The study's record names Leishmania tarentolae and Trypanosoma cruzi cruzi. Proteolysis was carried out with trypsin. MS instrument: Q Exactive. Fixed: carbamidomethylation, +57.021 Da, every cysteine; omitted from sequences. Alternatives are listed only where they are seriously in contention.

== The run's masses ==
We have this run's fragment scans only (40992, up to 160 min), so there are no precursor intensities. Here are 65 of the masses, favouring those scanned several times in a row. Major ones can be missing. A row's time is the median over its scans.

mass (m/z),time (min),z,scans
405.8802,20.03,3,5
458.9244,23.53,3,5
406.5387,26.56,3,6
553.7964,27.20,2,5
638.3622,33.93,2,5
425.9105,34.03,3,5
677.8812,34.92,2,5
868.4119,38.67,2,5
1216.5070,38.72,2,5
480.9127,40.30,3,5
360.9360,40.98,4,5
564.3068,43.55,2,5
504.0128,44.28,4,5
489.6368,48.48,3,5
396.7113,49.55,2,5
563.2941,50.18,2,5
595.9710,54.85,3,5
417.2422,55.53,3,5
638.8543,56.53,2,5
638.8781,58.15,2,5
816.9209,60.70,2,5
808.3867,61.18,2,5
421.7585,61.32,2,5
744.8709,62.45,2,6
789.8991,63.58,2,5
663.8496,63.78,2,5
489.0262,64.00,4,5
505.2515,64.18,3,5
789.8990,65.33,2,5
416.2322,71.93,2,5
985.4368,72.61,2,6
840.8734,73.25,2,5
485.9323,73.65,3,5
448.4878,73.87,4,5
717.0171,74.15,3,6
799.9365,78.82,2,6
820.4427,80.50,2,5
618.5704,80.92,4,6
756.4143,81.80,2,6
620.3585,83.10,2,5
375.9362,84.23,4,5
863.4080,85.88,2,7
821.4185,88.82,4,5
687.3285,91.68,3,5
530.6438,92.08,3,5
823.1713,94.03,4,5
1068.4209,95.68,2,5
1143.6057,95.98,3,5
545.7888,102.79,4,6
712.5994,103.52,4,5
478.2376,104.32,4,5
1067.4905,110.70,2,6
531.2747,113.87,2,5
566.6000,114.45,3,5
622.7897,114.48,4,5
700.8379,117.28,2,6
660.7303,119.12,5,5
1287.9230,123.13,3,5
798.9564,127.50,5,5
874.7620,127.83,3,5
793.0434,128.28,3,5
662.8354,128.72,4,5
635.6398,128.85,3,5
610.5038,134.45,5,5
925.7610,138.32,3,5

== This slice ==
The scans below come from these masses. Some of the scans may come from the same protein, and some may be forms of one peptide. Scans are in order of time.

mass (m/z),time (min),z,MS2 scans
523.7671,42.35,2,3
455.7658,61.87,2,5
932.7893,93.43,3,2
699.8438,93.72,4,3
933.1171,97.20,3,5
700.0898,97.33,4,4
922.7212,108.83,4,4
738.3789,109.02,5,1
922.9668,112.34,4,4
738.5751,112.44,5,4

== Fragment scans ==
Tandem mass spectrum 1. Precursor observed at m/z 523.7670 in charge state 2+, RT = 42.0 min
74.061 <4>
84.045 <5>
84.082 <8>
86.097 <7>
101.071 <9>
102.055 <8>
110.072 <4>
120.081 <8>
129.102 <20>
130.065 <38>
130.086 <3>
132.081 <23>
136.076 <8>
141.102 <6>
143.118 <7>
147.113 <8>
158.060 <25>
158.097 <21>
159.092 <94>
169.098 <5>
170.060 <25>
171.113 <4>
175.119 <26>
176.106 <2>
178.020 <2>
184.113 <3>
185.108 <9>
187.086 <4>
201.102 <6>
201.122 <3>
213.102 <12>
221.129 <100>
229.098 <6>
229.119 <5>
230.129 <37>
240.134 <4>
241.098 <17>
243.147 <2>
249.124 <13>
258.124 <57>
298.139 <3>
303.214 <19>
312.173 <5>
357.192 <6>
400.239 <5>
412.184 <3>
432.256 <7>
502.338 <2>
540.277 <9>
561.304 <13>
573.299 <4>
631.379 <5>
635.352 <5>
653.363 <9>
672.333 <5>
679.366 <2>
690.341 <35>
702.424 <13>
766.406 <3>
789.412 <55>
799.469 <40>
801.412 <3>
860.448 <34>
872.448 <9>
Putative peptide: WAVEEEKR
P(correct): 99%
Source protein: Small ribosomal subunit protein mS41 (LtaPh_3306500, A0A640KQY2)
Assigned peaks:
84.045  imm(E-H2O)
84.082  imm(K-NH3)
102.055  imm(E)
143.118  int(AV-CO)
159.092  imm(W)
171.113  int(AV)
175.119  y1+
201.122  int(VE-CO)
229.119  int(VE)
230.129  a2+
258.124  b2+
303.214  y2+
357.192  b3+
432.256  y3+
561.304  y4+
672.333  y5-H2O+
690.341  y5+
789.412  y6+
860.448  y7+

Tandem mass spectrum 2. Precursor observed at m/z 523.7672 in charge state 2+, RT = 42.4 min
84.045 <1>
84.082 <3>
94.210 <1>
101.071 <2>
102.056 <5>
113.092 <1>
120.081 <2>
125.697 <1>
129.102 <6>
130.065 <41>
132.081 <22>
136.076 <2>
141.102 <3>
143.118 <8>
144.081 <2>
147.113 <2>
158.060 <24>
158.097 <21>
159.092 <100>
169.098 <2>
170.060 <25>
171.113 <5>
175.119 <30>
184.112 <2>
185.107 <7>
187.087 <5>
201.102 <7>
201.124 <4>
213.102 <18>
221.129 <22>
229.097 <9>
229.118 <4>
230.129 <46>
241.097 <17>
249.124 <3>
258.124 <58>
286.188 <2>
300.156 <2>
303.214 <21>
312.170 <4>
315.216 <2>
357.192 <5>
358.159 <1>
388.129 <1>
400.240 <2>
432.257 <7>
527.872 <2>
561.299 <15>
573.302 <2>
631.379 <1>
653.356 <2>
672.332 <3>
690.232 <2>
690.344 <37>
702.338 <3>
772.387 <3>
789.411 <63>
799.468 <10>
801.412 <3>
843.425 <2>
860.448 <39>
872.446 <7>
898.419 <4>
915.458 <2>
The same precursor as scan 1 and at about the same time. The peaks in common include that scan's b3+, y1+, y2+, y3+, y4+, y5+, y6+ and y7+.
Putative peptide: WAVEEEKR
P(correct): 99%
Source protein: Small ribosomal subunit protein mS41 (LtaPh_3306500, A0A640KQY2)
Assigned peaks:
84.045  imm(E-H2O)
84.082  imm(K-NH3)
102.056  imm(E)
143.118  int(AV-CO)
159.092  imm(W)
171.113  int(AV)
175.119  y1+
201.124  int(VE-CO)
229.118  int(VE)
230.129  a2+
258.124  b2+
286.188  y2-NH3+
300.156  int(AVE)
303.214  y2+
357.192  b3+
358.159  int(VEE)
432.257  y3+
561.299  y4+
672.332  y5-H2O+
690.344  y5+
772.387  y6-NH3+
789.411  y6+
843.425  y7-NH3+
860.448  y7+

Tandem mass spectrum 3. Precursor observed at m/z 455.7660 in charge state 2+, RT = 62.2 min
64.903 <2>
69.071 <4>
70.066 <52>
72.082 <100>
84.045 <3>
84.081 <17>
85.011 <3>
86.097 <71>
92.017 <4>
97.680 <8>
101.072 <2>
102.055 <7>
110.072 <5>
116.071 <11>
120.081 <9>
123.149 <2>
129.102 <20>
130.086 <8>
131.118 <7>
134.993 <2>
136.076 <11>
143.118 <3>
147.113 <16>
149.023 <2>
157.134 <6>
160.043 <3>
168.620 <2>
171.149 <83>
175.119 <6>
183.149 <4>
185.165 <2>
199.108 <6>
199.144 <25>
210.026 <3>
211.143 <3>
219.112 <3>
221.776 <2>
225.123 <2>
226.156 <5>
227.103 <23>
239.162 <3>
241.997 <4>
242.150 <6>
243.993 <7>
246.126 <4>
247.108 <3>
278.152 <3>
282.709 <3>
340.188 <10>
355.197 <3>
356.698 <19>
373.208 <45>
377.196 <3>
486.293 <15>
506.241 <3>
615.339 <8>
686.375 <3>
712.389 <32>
Putative peptide: VVPELPEK
P(correct): 99%
Source protein: Small ribosomal subunit protein mS41 (LtaPh_3306500, A0A640KQY2)
Assigned peaks:
70.066  imm(P)
72.082  imm(V)
84.045  imm(E-H2O)
84.081  imm(K-NH3)
86.097  imm(L/I)
102.055  imm(E)
129.102  y1-H2O+
130.086  y1-NH3+
147.113  y1+
171.149  a2+
183.149  int(LP-CO)
199.108  int(PE-CO)
199.144  b2+
211.143  int(LP)
227.103  int(PE)
340.188  int(PEL)
355.197  y3-H2O+
356.698  y6++
373.208  y3+
486.293  y4+
615.339  y5+
712.389  y6+

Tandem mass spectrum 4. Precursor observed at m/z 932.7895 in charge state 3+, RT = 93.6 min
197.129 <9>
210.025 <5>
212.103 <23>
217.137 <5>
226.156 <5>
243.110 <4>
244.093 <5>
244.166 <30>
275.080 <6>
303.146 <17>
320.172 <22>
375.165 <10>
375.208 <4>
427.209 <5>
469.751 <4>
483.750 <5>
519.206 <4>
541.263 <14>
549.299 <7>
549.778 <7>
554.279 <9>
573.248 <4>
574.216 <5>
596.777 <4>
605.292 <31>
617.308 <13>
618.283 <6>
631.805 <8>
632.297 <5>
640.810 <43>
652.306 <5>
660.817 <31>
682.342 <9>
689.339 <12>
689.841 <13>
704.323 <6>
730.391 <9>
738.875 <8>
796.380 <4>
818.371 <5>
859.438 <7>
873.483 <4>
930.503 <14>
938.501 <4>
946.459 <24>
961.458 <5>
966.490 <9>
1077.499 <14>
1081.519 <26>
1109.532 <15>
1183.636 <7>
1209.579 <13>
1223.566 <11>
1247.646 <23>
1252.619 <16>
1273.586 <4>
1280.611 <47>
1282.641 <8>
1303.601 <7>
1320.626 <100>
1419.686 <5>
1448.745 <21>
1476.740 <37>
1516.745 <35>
Putative peptide: YRPHQNGIDQAPVPNYSEINQMPK
P(correct): 99%
Source protein: Small ribosomal subunit protein mS41 (LtaPh_3306500, A0A640KQY2)
Assigned peaks:
197.129  int(PV)
212.103  int(PN)
226.156  y2-H2O+
243.110  int(QN)
244.093  int(DQ)
244.166  y2+
303.146  b2-NH3+
320.172  b2+
375.165  int(PNY)
375.208  y3+
427.209  b7++
483.750  b8++
541.263  b9++
554.279  b4+
596.777  b10-NH3++
605.292  b10++
617.308  y5+
631.805  b11-H2O++
632.297  b11-NH3++
640.810  b11++
652.306  y11-NH3++
660.817  y11++
682.342  b5+
689.339  b12++
689.841  b12++ M+1
704.323  int(PNYSEI)
730.391  y6+
738.875  b13++
796.380  b6+
859.438  y7+
938.501  a8+
946.459  y8+
966.490  b8+
1081.519  b9+
1109.532  y9+
1209.579  b10+
1223.566  y10+
1252.619  a11+
1280.611  b11+
1303.601  y11-NH3+
1320.626  y11+
1419.686  y12+
1448.745  a13+
1476.740  b13+
1516.745  y13+

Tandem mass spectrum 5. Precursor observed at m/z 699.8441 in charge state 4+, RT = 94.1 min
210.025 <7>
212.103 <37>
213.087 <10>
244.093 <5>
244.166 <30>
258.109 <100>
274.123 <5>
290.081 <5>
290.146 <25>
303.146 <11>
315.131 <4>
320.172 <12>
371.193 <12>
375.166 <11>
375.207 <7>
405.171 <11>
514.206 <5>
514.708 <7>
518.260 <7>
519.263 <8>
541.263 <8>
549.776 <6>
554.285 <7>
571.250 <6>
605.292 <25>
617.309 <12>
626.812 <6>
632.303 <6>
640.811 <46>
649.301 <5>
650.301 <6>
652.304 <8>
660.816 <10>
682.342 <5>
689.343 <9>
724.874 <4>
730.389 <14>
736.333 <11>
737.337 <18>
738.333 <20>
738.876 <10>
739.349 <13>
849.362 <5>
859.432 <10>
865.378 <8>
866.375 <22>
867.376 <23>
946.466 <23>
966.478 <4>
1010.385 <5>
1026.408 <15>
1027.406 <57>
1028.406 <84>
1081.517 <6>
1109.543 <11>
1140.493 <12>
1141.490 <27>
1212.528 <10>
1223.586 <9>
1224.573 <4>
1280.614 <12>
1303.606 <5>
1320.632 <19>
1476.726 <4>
The same neutral mass as scan 4, in a different charge state and at about the same time. Shared peaks include scan 4's y3+, y5+, y6+, y7+, y8+, y10+, y11+ and y11++.
Putative peptide: YRPHQNGIDQAPVPNYSEINQMPK
P(correct): 99%
Source protein: Small ribosomal subunit protein mS41 (LtaPh_3306500, A0A640KQY2)
Assigned peaks:
244.166  y2+
303.146  b2-NH3+
315.131  int(DQA)
320.172  b2+
375.166  int(PNY)
375.207  y3+
541.263  b9++
554.285  b4+
605.292  b10++
617.309  y5+
632.303  b11-NH3++
640.811  b11++
652.304  y11-NH3++
660.816  y11++
682.342  b5+
689.343  b12++
730.389  y6+
738.876  b13++
859.432  y7+
946.466  y8+
1081.517  b9+
1223.586  y10+
1280.614  b11+
1303.606  y11-NH3+
1320.632  y11+
1476.726  b13+
Another precursor seems to contribute: DAALCESMLDDR (2+, m/z 698.30): b3+ 258.109, y2+ 290.146, b4+ 371.193, y3+ 405.171, y4+ 518.260, y5+ 649.301, y6+ 736.333, y7+ 865.378

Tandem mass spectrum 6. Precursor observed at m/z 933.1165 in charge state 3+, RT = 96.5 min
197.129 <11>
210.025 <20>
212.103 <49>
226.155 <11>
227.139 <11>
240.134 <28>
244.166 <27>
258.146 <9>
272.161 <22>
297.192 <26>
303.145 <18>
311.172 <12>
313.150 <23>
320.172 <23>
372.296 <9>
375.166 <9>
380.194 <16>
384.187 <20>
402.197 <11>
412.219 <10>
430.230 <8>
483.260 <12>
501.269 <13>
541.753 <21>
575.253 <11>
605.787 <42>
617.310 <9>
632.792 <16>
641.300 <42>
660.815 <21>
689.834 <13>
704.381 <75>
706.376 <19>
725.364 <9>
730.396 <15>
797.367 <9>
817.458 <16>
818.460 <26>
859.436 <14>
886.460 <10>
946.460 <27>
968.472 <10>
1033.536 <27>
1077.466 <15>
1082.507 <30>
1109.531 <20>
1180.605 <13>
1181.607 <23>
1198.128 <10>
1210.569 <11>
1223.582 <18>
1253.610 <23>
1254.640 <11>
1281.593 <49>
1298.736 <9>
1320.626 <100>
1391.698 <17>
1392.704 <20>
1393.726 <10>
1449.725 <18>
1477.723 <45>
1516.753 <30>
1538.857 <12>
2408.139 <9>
Relative to scan 5, the neutral mass is about 0.98 Da heavier. Shared peaks include scan 5's y2+, y5+, y6+, y7+, y8+, y10+, y11+ and y11++. Shifted by that mass, divided by the ion's charge: that scan's b9+ to 1082.507, b9++ to 541.753, b10++ to 605.787, b11+ to 1281.593, b11++ to 641.300.
Putative peptide: YRPHQN[+0.9840]GIDQAPVPNYSEINQMPK
P(correct): 95%
Source protein: Small ribosomal subunit protein mS41 (LtaPh_3306500, A0A640KQY2)
Assigned peaks:
197.129  int(PV)
212.103  int(PN)
226.155  y2-H2O+
227.139  y2-NH3+
244.166  y2+
303.145  b2-NH3+
311.172  int(VPN)
320.172  b2+
375.166  int(PNY)
541.753  b9++
605.787  b10++
617.310  y5+
632.792  b11-NH3++
641.300  b11++
660.815  y11++
689.834  b12++
730.396  y6+
797.367  b6+
859.436  y7+
946.460  y8+
1082.507  b9+
1109.531  y9+
1210.569  b10+
1223.582  y10+
1253.610  a11+
1281.593  b11+
1320.626  y11+
1449.725  a13+
1477.723  b13+
1516.753  y13+

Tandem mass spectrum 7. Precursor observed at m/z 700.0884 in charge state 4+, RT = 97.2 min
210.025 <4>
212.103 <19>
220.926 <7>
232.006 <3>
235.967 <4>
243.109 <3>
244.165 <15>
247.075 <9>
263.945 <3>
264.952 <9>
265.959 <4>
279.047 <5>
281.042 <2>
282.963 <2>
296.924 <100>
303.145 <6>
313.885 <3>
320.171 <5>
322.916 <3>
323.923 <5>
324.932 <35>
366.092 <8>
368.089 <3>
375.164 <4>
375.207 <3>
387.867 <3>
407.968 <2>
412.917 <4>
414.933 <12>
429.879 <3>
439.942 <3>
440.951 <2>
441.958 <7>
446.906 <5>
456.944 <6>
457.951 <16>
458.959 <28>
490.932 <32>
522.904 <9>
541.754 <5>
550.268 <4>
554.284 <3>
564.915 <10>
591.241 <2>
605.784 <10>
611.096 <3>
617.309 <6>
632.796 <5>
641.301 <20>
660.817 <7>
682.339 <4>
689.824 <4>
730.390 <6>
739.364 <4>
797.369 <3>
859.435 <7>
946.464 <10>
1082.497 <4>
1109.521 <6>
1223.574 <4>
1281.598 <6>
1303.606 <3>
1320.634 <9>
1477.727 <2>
The same neutral mass as scan 6, in a different charge state. The peaks in common include that scan's y5+, y6+, y7+, y8+, y9+, y10+, y11+ and y11++.
Putative peptide: YRPHQN[+0.9840]GIDQAPVPNYSEINQMPK
P(correct): 98%
Source protein: Small ribosomal subunit protein mS41 (LtaPh_3306500, A0A640KQY2)
Assigned peaks:
244.165  y2+
303.145  b2-NH3+
320.171  b2+
375.164  int(PNY)
375.207  y3+
541.754  b9++
554.284  b4+
591.241  int(PNYSE)
605.784  b10++
617.309  y5+
632.796  b11-NH3++
641.301  b11++
660.817  y11++
682.339  b5+
689.824  b12++
730.390  y6+
739.364  b13++
797.369  b6+
859.435  y7+
946.464  y8+
1082.497  b9+
1109.521  y9+
1223.574  y10+
1281.598  b11+
1303.606  y11-NH3+
1320.634  y11+
1477.727  b13+

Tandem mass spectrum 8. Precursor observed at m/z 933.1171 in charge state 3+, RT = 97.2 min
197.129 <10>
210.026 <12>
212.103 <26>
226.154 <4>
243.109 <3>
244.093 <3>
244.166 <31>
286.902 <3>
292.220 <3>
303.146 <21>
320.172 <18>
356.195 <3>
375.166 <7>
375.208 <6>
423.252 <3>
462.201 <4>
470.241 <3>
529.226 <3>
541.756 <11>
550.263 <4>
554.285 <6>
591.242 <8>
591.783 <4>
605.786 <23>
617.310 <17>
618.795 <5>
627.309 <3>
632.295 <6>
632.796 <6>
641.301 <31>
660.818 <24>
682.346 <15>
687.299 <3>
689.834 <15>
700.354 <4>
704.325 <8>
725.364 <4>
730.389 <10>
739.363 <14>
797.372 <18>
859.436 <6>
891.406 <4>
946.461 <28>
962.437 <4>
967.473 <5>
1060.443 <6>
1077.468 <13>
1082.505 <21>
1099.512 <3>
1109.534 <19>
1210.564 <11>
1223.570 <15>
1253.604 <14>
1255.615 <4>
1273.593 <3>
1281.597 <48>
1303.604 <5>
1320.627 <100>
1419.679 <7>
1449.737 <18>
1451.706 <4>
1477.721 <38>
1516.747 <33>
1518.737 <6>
The same precursor as scan 6. Recurring here: that scan's y6+, y7+, y8+, y9+, y10+, y11+, y11++ and y13+.
Putative peptide: YRPHQN[+0.9840]GIDQAPVPNYSEINQMPK
P(correct): 99%
Source protein: Small ribosomal subunit protein mS41 (LtaPh_3306500, A0A640KQY2)
Assigned peaks:
197.129  int(PV)
212.103  int(PN)
226.154  y2-H2O+
243.109  int(NQ)
244.093  int(QN[+0.9840])
244.166  y2+
303.146  b2-NH3+
320.172  b2+
356.195  int(INQ)
375.166  int(PNY)
375.208  y3+
462.201  int(PNYS)
541.756  b9++
554.285  b4+
591.242  int(PNYSE)
605.786  b10++
617.310  y5+
632.295  b11-H2O++
632.796  b11-NH3++
641.301  b11++
660.818  y11++
682.346  b5+
689.834  b12++
704.325  int(PNYSEI)
730.389  y6+
739.363  b13++
797.372  b6+
859.436  y7+
946.461  y8+
967.473  b8+
1082.505  b9+
1109.534  y9+
1210.564  b10+
1223.570  y10+
1253.604  a11+
1281.597  b11+
1303.604  y11-NH3+
1320.627  y11+
1477.721  b13+
1516.747  y13+

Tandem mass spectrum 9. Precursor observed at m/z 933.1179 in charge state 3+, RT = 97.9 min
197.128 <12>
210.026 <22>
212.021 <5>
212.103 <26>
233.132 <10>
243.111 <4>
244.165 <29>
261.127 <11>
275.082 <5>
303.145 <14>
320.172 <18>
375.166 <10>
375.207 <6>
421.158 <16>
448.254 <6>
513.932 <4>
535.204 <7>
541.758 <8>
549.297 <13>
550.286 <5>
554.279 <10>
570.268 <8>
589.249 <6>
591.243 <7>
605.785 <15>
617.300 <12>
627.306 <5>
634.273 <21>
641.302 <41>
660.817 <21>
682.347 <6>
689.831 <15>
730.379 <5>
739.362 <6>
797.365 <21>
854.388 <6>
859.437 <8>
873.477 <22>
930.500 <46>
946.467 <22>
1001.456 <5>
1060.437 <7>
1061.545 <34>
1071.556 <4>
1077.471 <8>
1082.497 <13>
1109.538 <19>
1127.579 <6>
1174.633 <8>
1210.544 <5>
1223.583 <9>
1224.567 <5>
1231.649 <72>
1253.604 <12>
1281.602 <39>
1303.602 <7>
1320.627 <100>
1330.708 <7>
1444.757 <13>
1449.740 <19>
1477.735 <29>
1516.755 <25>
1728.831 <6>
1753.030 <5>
The same precursor as scan 8. Recurring here: that scan's y6+, y7+, y8+, y9+, y10+, y11+, y11++ and y13+.
Putative peptide: YRPHQN[+0.9840]GIDQAPVPNYSEINQMPK
P(correct): 99%
Source protein: Small ribosomal subunit protein mS41 (LtaPh_3306500, A0A640KQY2)
Assigned peaks:
197.128  int(PV)
212.103  int(PN)
243.111  int(NQ)
244.165  y2+
303.145  b2-NH3+
320.172  b2+
375.166  int(PNY)
375.207  y3+
541.758  b9++
554.279  b4+
591.243  int(PNYSE)
605.785  b10++
617.300  y5+
641.302  b11++
660.817  y11++
682.347  b5+
689.831  b12++
730.379  y6+
739.362  b13++
797.365  b6+
854.388  b7+
859.437  y7+
946.467  y8+
1082.497  b9+
1109.538  y9+
1210.544  b10+
1223.583  y10+
1253.604  a11+
1281.602  b11+
1303.602  y11-NH3+
1320.627  y11+
1477.735  b13+
1516.755  y13+

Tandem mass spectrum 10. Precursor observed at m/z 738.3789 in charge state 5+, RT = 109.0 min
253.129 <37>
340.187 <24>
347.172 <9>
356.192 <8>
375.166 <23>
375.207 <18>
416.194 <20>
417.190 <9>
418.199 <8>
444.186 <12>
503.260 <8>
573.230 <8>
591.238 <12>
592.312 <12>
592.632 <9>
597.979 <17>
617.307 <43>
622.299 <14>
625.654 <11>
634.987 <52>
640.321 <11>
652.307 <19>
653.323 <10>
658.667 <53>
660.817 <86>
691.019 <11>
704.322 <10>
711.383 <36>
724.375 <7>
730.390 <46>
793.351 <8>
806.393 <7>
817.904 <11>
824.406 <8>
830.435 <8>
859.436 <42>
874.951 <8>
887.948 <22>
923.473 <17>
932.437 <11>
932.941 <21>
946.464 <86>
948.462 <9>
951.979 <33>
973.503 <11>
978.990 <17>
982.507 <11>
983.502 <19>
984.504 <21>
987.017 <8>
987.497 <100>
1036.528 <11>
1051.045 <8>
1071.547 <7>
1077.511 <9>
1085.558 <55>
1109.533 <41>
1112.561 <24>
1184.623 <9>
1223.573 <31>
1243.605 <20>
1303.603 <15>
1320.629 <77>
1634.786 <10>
Compared with scan 5, this peptide measures about 891.51 Da heavier. Recurring here: that scan's y3+, y5+, y6+, y7+, y8+, y10+, y11+ and y11++. Shifted by that mass, divided by the ion's charge: scan 5's b9++ to 987.017 (b17++ here), b10++ to 1051.045 (b18++ here), b13++ to 1184.623 (b21++ here).
Putative peptide: VVPELPEKYRPHQNGIDQAPVPNYSEINQMPK
P(correct): 90%
Source protein: Small ribosomal subunit protein mS41 (LtaPh_3306500, A0A640KQY2)
Assigned peaks:
340.187  int(PEL)
356.192  int(INQ)
375.166  int(PNY)
375.207  y3+
503.260  y4+
591.238  int(PNYSE)
617.307  y5+
652.307  y11-NH3++
660.817  y11++
704.322  int(PNYSEI)
730.390  y6+
859.436  y7+
946.464  y8+
987.017  b17++
1051.045  b18++
1109.533  y9+
1184.623  b21++
1223.573  y10+
1303.603  y11-NH3+
1320.629  y11+

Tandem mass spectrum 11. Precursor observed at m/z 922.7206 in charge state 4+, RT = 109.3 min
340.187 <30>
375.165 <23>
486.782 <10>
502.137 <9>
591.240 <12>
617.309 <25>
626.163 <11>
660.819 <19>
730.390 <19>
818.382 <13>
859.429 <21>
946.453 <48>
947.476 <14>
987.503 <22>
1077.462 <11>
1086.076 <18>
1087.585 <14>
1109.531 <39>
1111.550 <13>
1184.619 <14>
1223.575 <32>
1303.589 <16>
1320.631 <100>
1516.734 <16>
Same neutral mass as scan 10, at another charge and at about the same time. The peaks in common include scan 10's y5+, y6+, y7+, y8+, y9+, y10+, y11+ and y11++.
Putative peptide: VVPELPEKYRPHQNGIDQAPVPNYSEINQMPK
P(correct): 90%
Source protein: Small ribosomal subunit protein mS41 (LtaPh_3306500, A0A640KQY2)
Assigned peaks:
340.187  int(PEL)
375.165  int(PNY)
591.240  int(PNYSE)
617.309  y5+
660.819  y11++
730.390  y6+
859.429  y7+
946.453  y8+
1109.531  y9+
1184.619  b21++
1223.575  y10+
1303.589  y11-NH3+
1320.631  y11+
1516.734  y13+

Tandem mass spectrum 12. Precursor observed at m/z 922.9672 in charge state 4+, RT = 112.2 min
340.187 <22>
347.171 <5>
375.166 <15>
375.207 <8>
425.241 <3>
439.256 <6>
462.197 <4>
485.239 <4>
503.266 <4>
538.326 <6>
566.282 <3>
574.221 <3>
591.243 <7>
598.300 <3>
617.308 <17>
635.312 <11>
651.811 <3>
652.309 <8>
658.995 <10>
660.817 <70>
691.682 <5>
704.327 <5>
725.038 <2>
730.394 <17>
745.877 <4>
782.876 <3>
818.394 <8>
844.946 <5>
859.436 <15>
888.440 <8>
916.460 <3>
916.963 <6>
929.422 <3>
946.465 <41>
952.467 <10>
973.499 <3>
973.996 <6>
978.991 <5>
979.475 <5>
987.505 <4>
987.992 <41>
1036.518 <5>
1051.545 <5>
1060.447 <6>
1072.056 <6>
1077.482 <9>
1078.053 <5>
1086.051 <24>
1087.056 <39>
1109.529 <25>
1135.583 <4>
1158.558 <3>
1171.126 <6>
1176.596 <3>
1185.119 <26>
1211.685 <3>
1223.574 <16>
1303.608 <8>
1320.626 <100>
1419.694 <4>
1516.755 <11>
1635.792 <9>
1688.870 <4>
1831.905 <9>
Compared with scan 10, this peptide measures about 0.98 Da heavier. Recurring here: that scan's y5+, y6+, y7+, y8+, y9+, y10+, y11+ and y11++. Moved by the same mass, divided by the ion's charge: that scan's b17++ to 987.505, b18++ to 1051.545, b21++ to 1185.119.
Putative peptide: VVPELPEKYRPHQN[+0.9840]GIDQAPVPNYSEINQMPK
P(correct): 90%
Source protein: Small ribosomal subunit protein mS41 (LtaPh_3306500, A0A640KQY2)
Assigned peaks:
340.187  int(PEL)
375.166  int(PNY)
375.207  y3+
425.241  b4+
439.256  int(VPEL)
462.197  int(PNYS)
485.239  int(EINQ)
503.266  y4+
538.326  b5+
566.282  int(PELPE)
591.243  int(PNYSE)
617.308  y5+
651.811  y11-H2O++
652.309  y11-NH3++
660.817  y11++
704.327  int(PNYSEI)
725.038  b19+++
730.394  y6+
844.946  b14++
859.436  y7+
946.465  y8+
978.991  b17-NH3++
987.505  b17++
1051.545  b18++
1078.053  b19-H2O++
1087.056  b19++
1109.529  y9+
1135.583  b20++
1176.596  b21-NH3++
1185.119  b21++
1211.685  b10+
1223.574  y10+
1303.608  y11-NH3+
1320.626  y11+
1419.694  y12+
1516.755  y13+
1688.870  b14+

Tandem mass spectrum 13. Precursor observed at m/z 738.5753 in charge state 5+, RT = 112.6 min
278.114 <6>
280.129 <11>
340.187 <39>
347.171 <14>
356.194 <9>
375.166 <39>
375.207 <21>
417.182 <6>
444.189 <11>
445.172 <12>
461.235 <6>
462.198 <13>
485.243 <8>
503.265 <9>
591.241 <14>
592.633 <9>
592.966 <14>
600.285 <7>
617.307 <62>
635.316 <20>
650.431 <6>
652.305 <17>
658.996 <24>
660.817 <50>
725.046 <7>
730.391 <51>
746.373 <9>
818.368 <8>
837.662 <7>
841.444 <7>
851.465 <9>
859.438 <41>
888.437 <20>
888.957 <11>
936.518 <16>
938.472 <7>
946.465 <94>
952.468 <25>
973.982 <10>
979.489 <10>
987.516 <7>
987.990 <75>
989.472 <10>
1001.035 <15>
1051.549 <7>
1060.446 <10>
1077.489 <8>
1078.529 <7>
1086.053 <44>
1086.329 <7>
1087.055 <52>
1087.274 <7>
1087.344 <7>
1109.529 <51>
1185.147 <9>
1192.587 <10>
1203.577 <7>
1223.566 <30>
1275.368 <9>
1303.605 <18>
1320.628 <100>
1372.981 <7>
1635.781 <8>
Same neutral mass as scan 12, in a different charge state and at about the same time. The peaks in common include scan 12's y5+, y6+, y7+, y8+, y9+, y10+, y11+ and y11++.
Putative peptide: VVPELPEKYRPHQN[+0.9840]GIDQAPVPNYSEINQMPK
P(correct): 85%
Source protein: Small ribosomal subunit protein mS41 (LtaPh_3306500, A0A640KQY2)
Assigned peaks:
278.114  int(NY)
340.187  int(PEL)
356.194  int(INQ)
375.166  int(PNY)
375.207  y3+
462.198  int(PNYS)
503.265  y4+
591.241  int(PNYSE)
600.285  y5-NH3+
617.307  y5+
652.305  y11-NH3++
660.817  y11++
725.046  b19+++
730.391  y6+
859.438  y7+
946.465  y8+
987.516  b17++
1051.549  b18++
1078.529  b19-NH3++
1087.055  b19++
1109.529  y9+
1223.566  y10+
1303.605  y11-NH3+
1320.628  y11+

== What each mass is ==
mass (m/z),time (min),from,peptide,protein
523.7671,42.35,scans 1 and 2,WAVEEEKR,Small ribosomal subunit protein mS41 (A0A640KQY2)
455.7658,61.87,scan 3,VVPELPEK,Small ribosomal subunit protein mS41 (A0A640KQY2)
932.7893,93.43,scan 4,YRPHQNGIDQAPVPNYSEINQMPK,Small ribosomal subunit protein mS41 (A0A640KQY2)
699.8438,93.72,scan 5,YRPHQNGIDQAPVPNYSEINQMPK,Small ribosomal subunit protein mS41 (A0A640KQY2)
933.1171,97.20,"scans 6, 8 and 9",YRPHQN[+0.9840]GIDQAPVPNYSEINQMPK,Small ribosomal subunit protein mS41 (A0A640KQY2)
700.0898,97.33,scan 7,YRPHQN[+0.9840]GIDQAPVPNYSEINQMPK,Small ribosomal subunit protein mS41 (A0A640KQY2)
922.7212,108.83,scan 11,VVPELPEKYRPHQNGIDQAPVPNYSEINQMPK,Small ribosomal subunit protein mS41 (A0A640KQY2)
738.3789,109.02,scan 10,VVPELPEKYRPHQNGIDQAPVPNYSEINQMPK,Small ribosomal subunit protein mS41 (A0A640KQY2)
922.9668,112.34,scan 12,VVPELPEKYRPHQN[+0.9840]GIDQAPVPNYSEINQMPK,Small ribosomal subunit protein mS41 (A0A640KQY2)
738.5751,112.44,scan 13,VVPELPEKYRPHQN[+0.9840]GIDQAPVPNYSEINQMPK,Small ribosomal subunit protein mS41 (A0A640KQY2)

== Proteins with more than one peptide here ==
- Scans 1, 2, 3, 4, 5, 6, 7, 8, 9, 10, 11, 12 and 13: 4 peptides of Small ribosomal subunit protein mS41 (LtaPh_3306500, A0A640KQY2). These scans cover residues 141-180 of its 190 residues.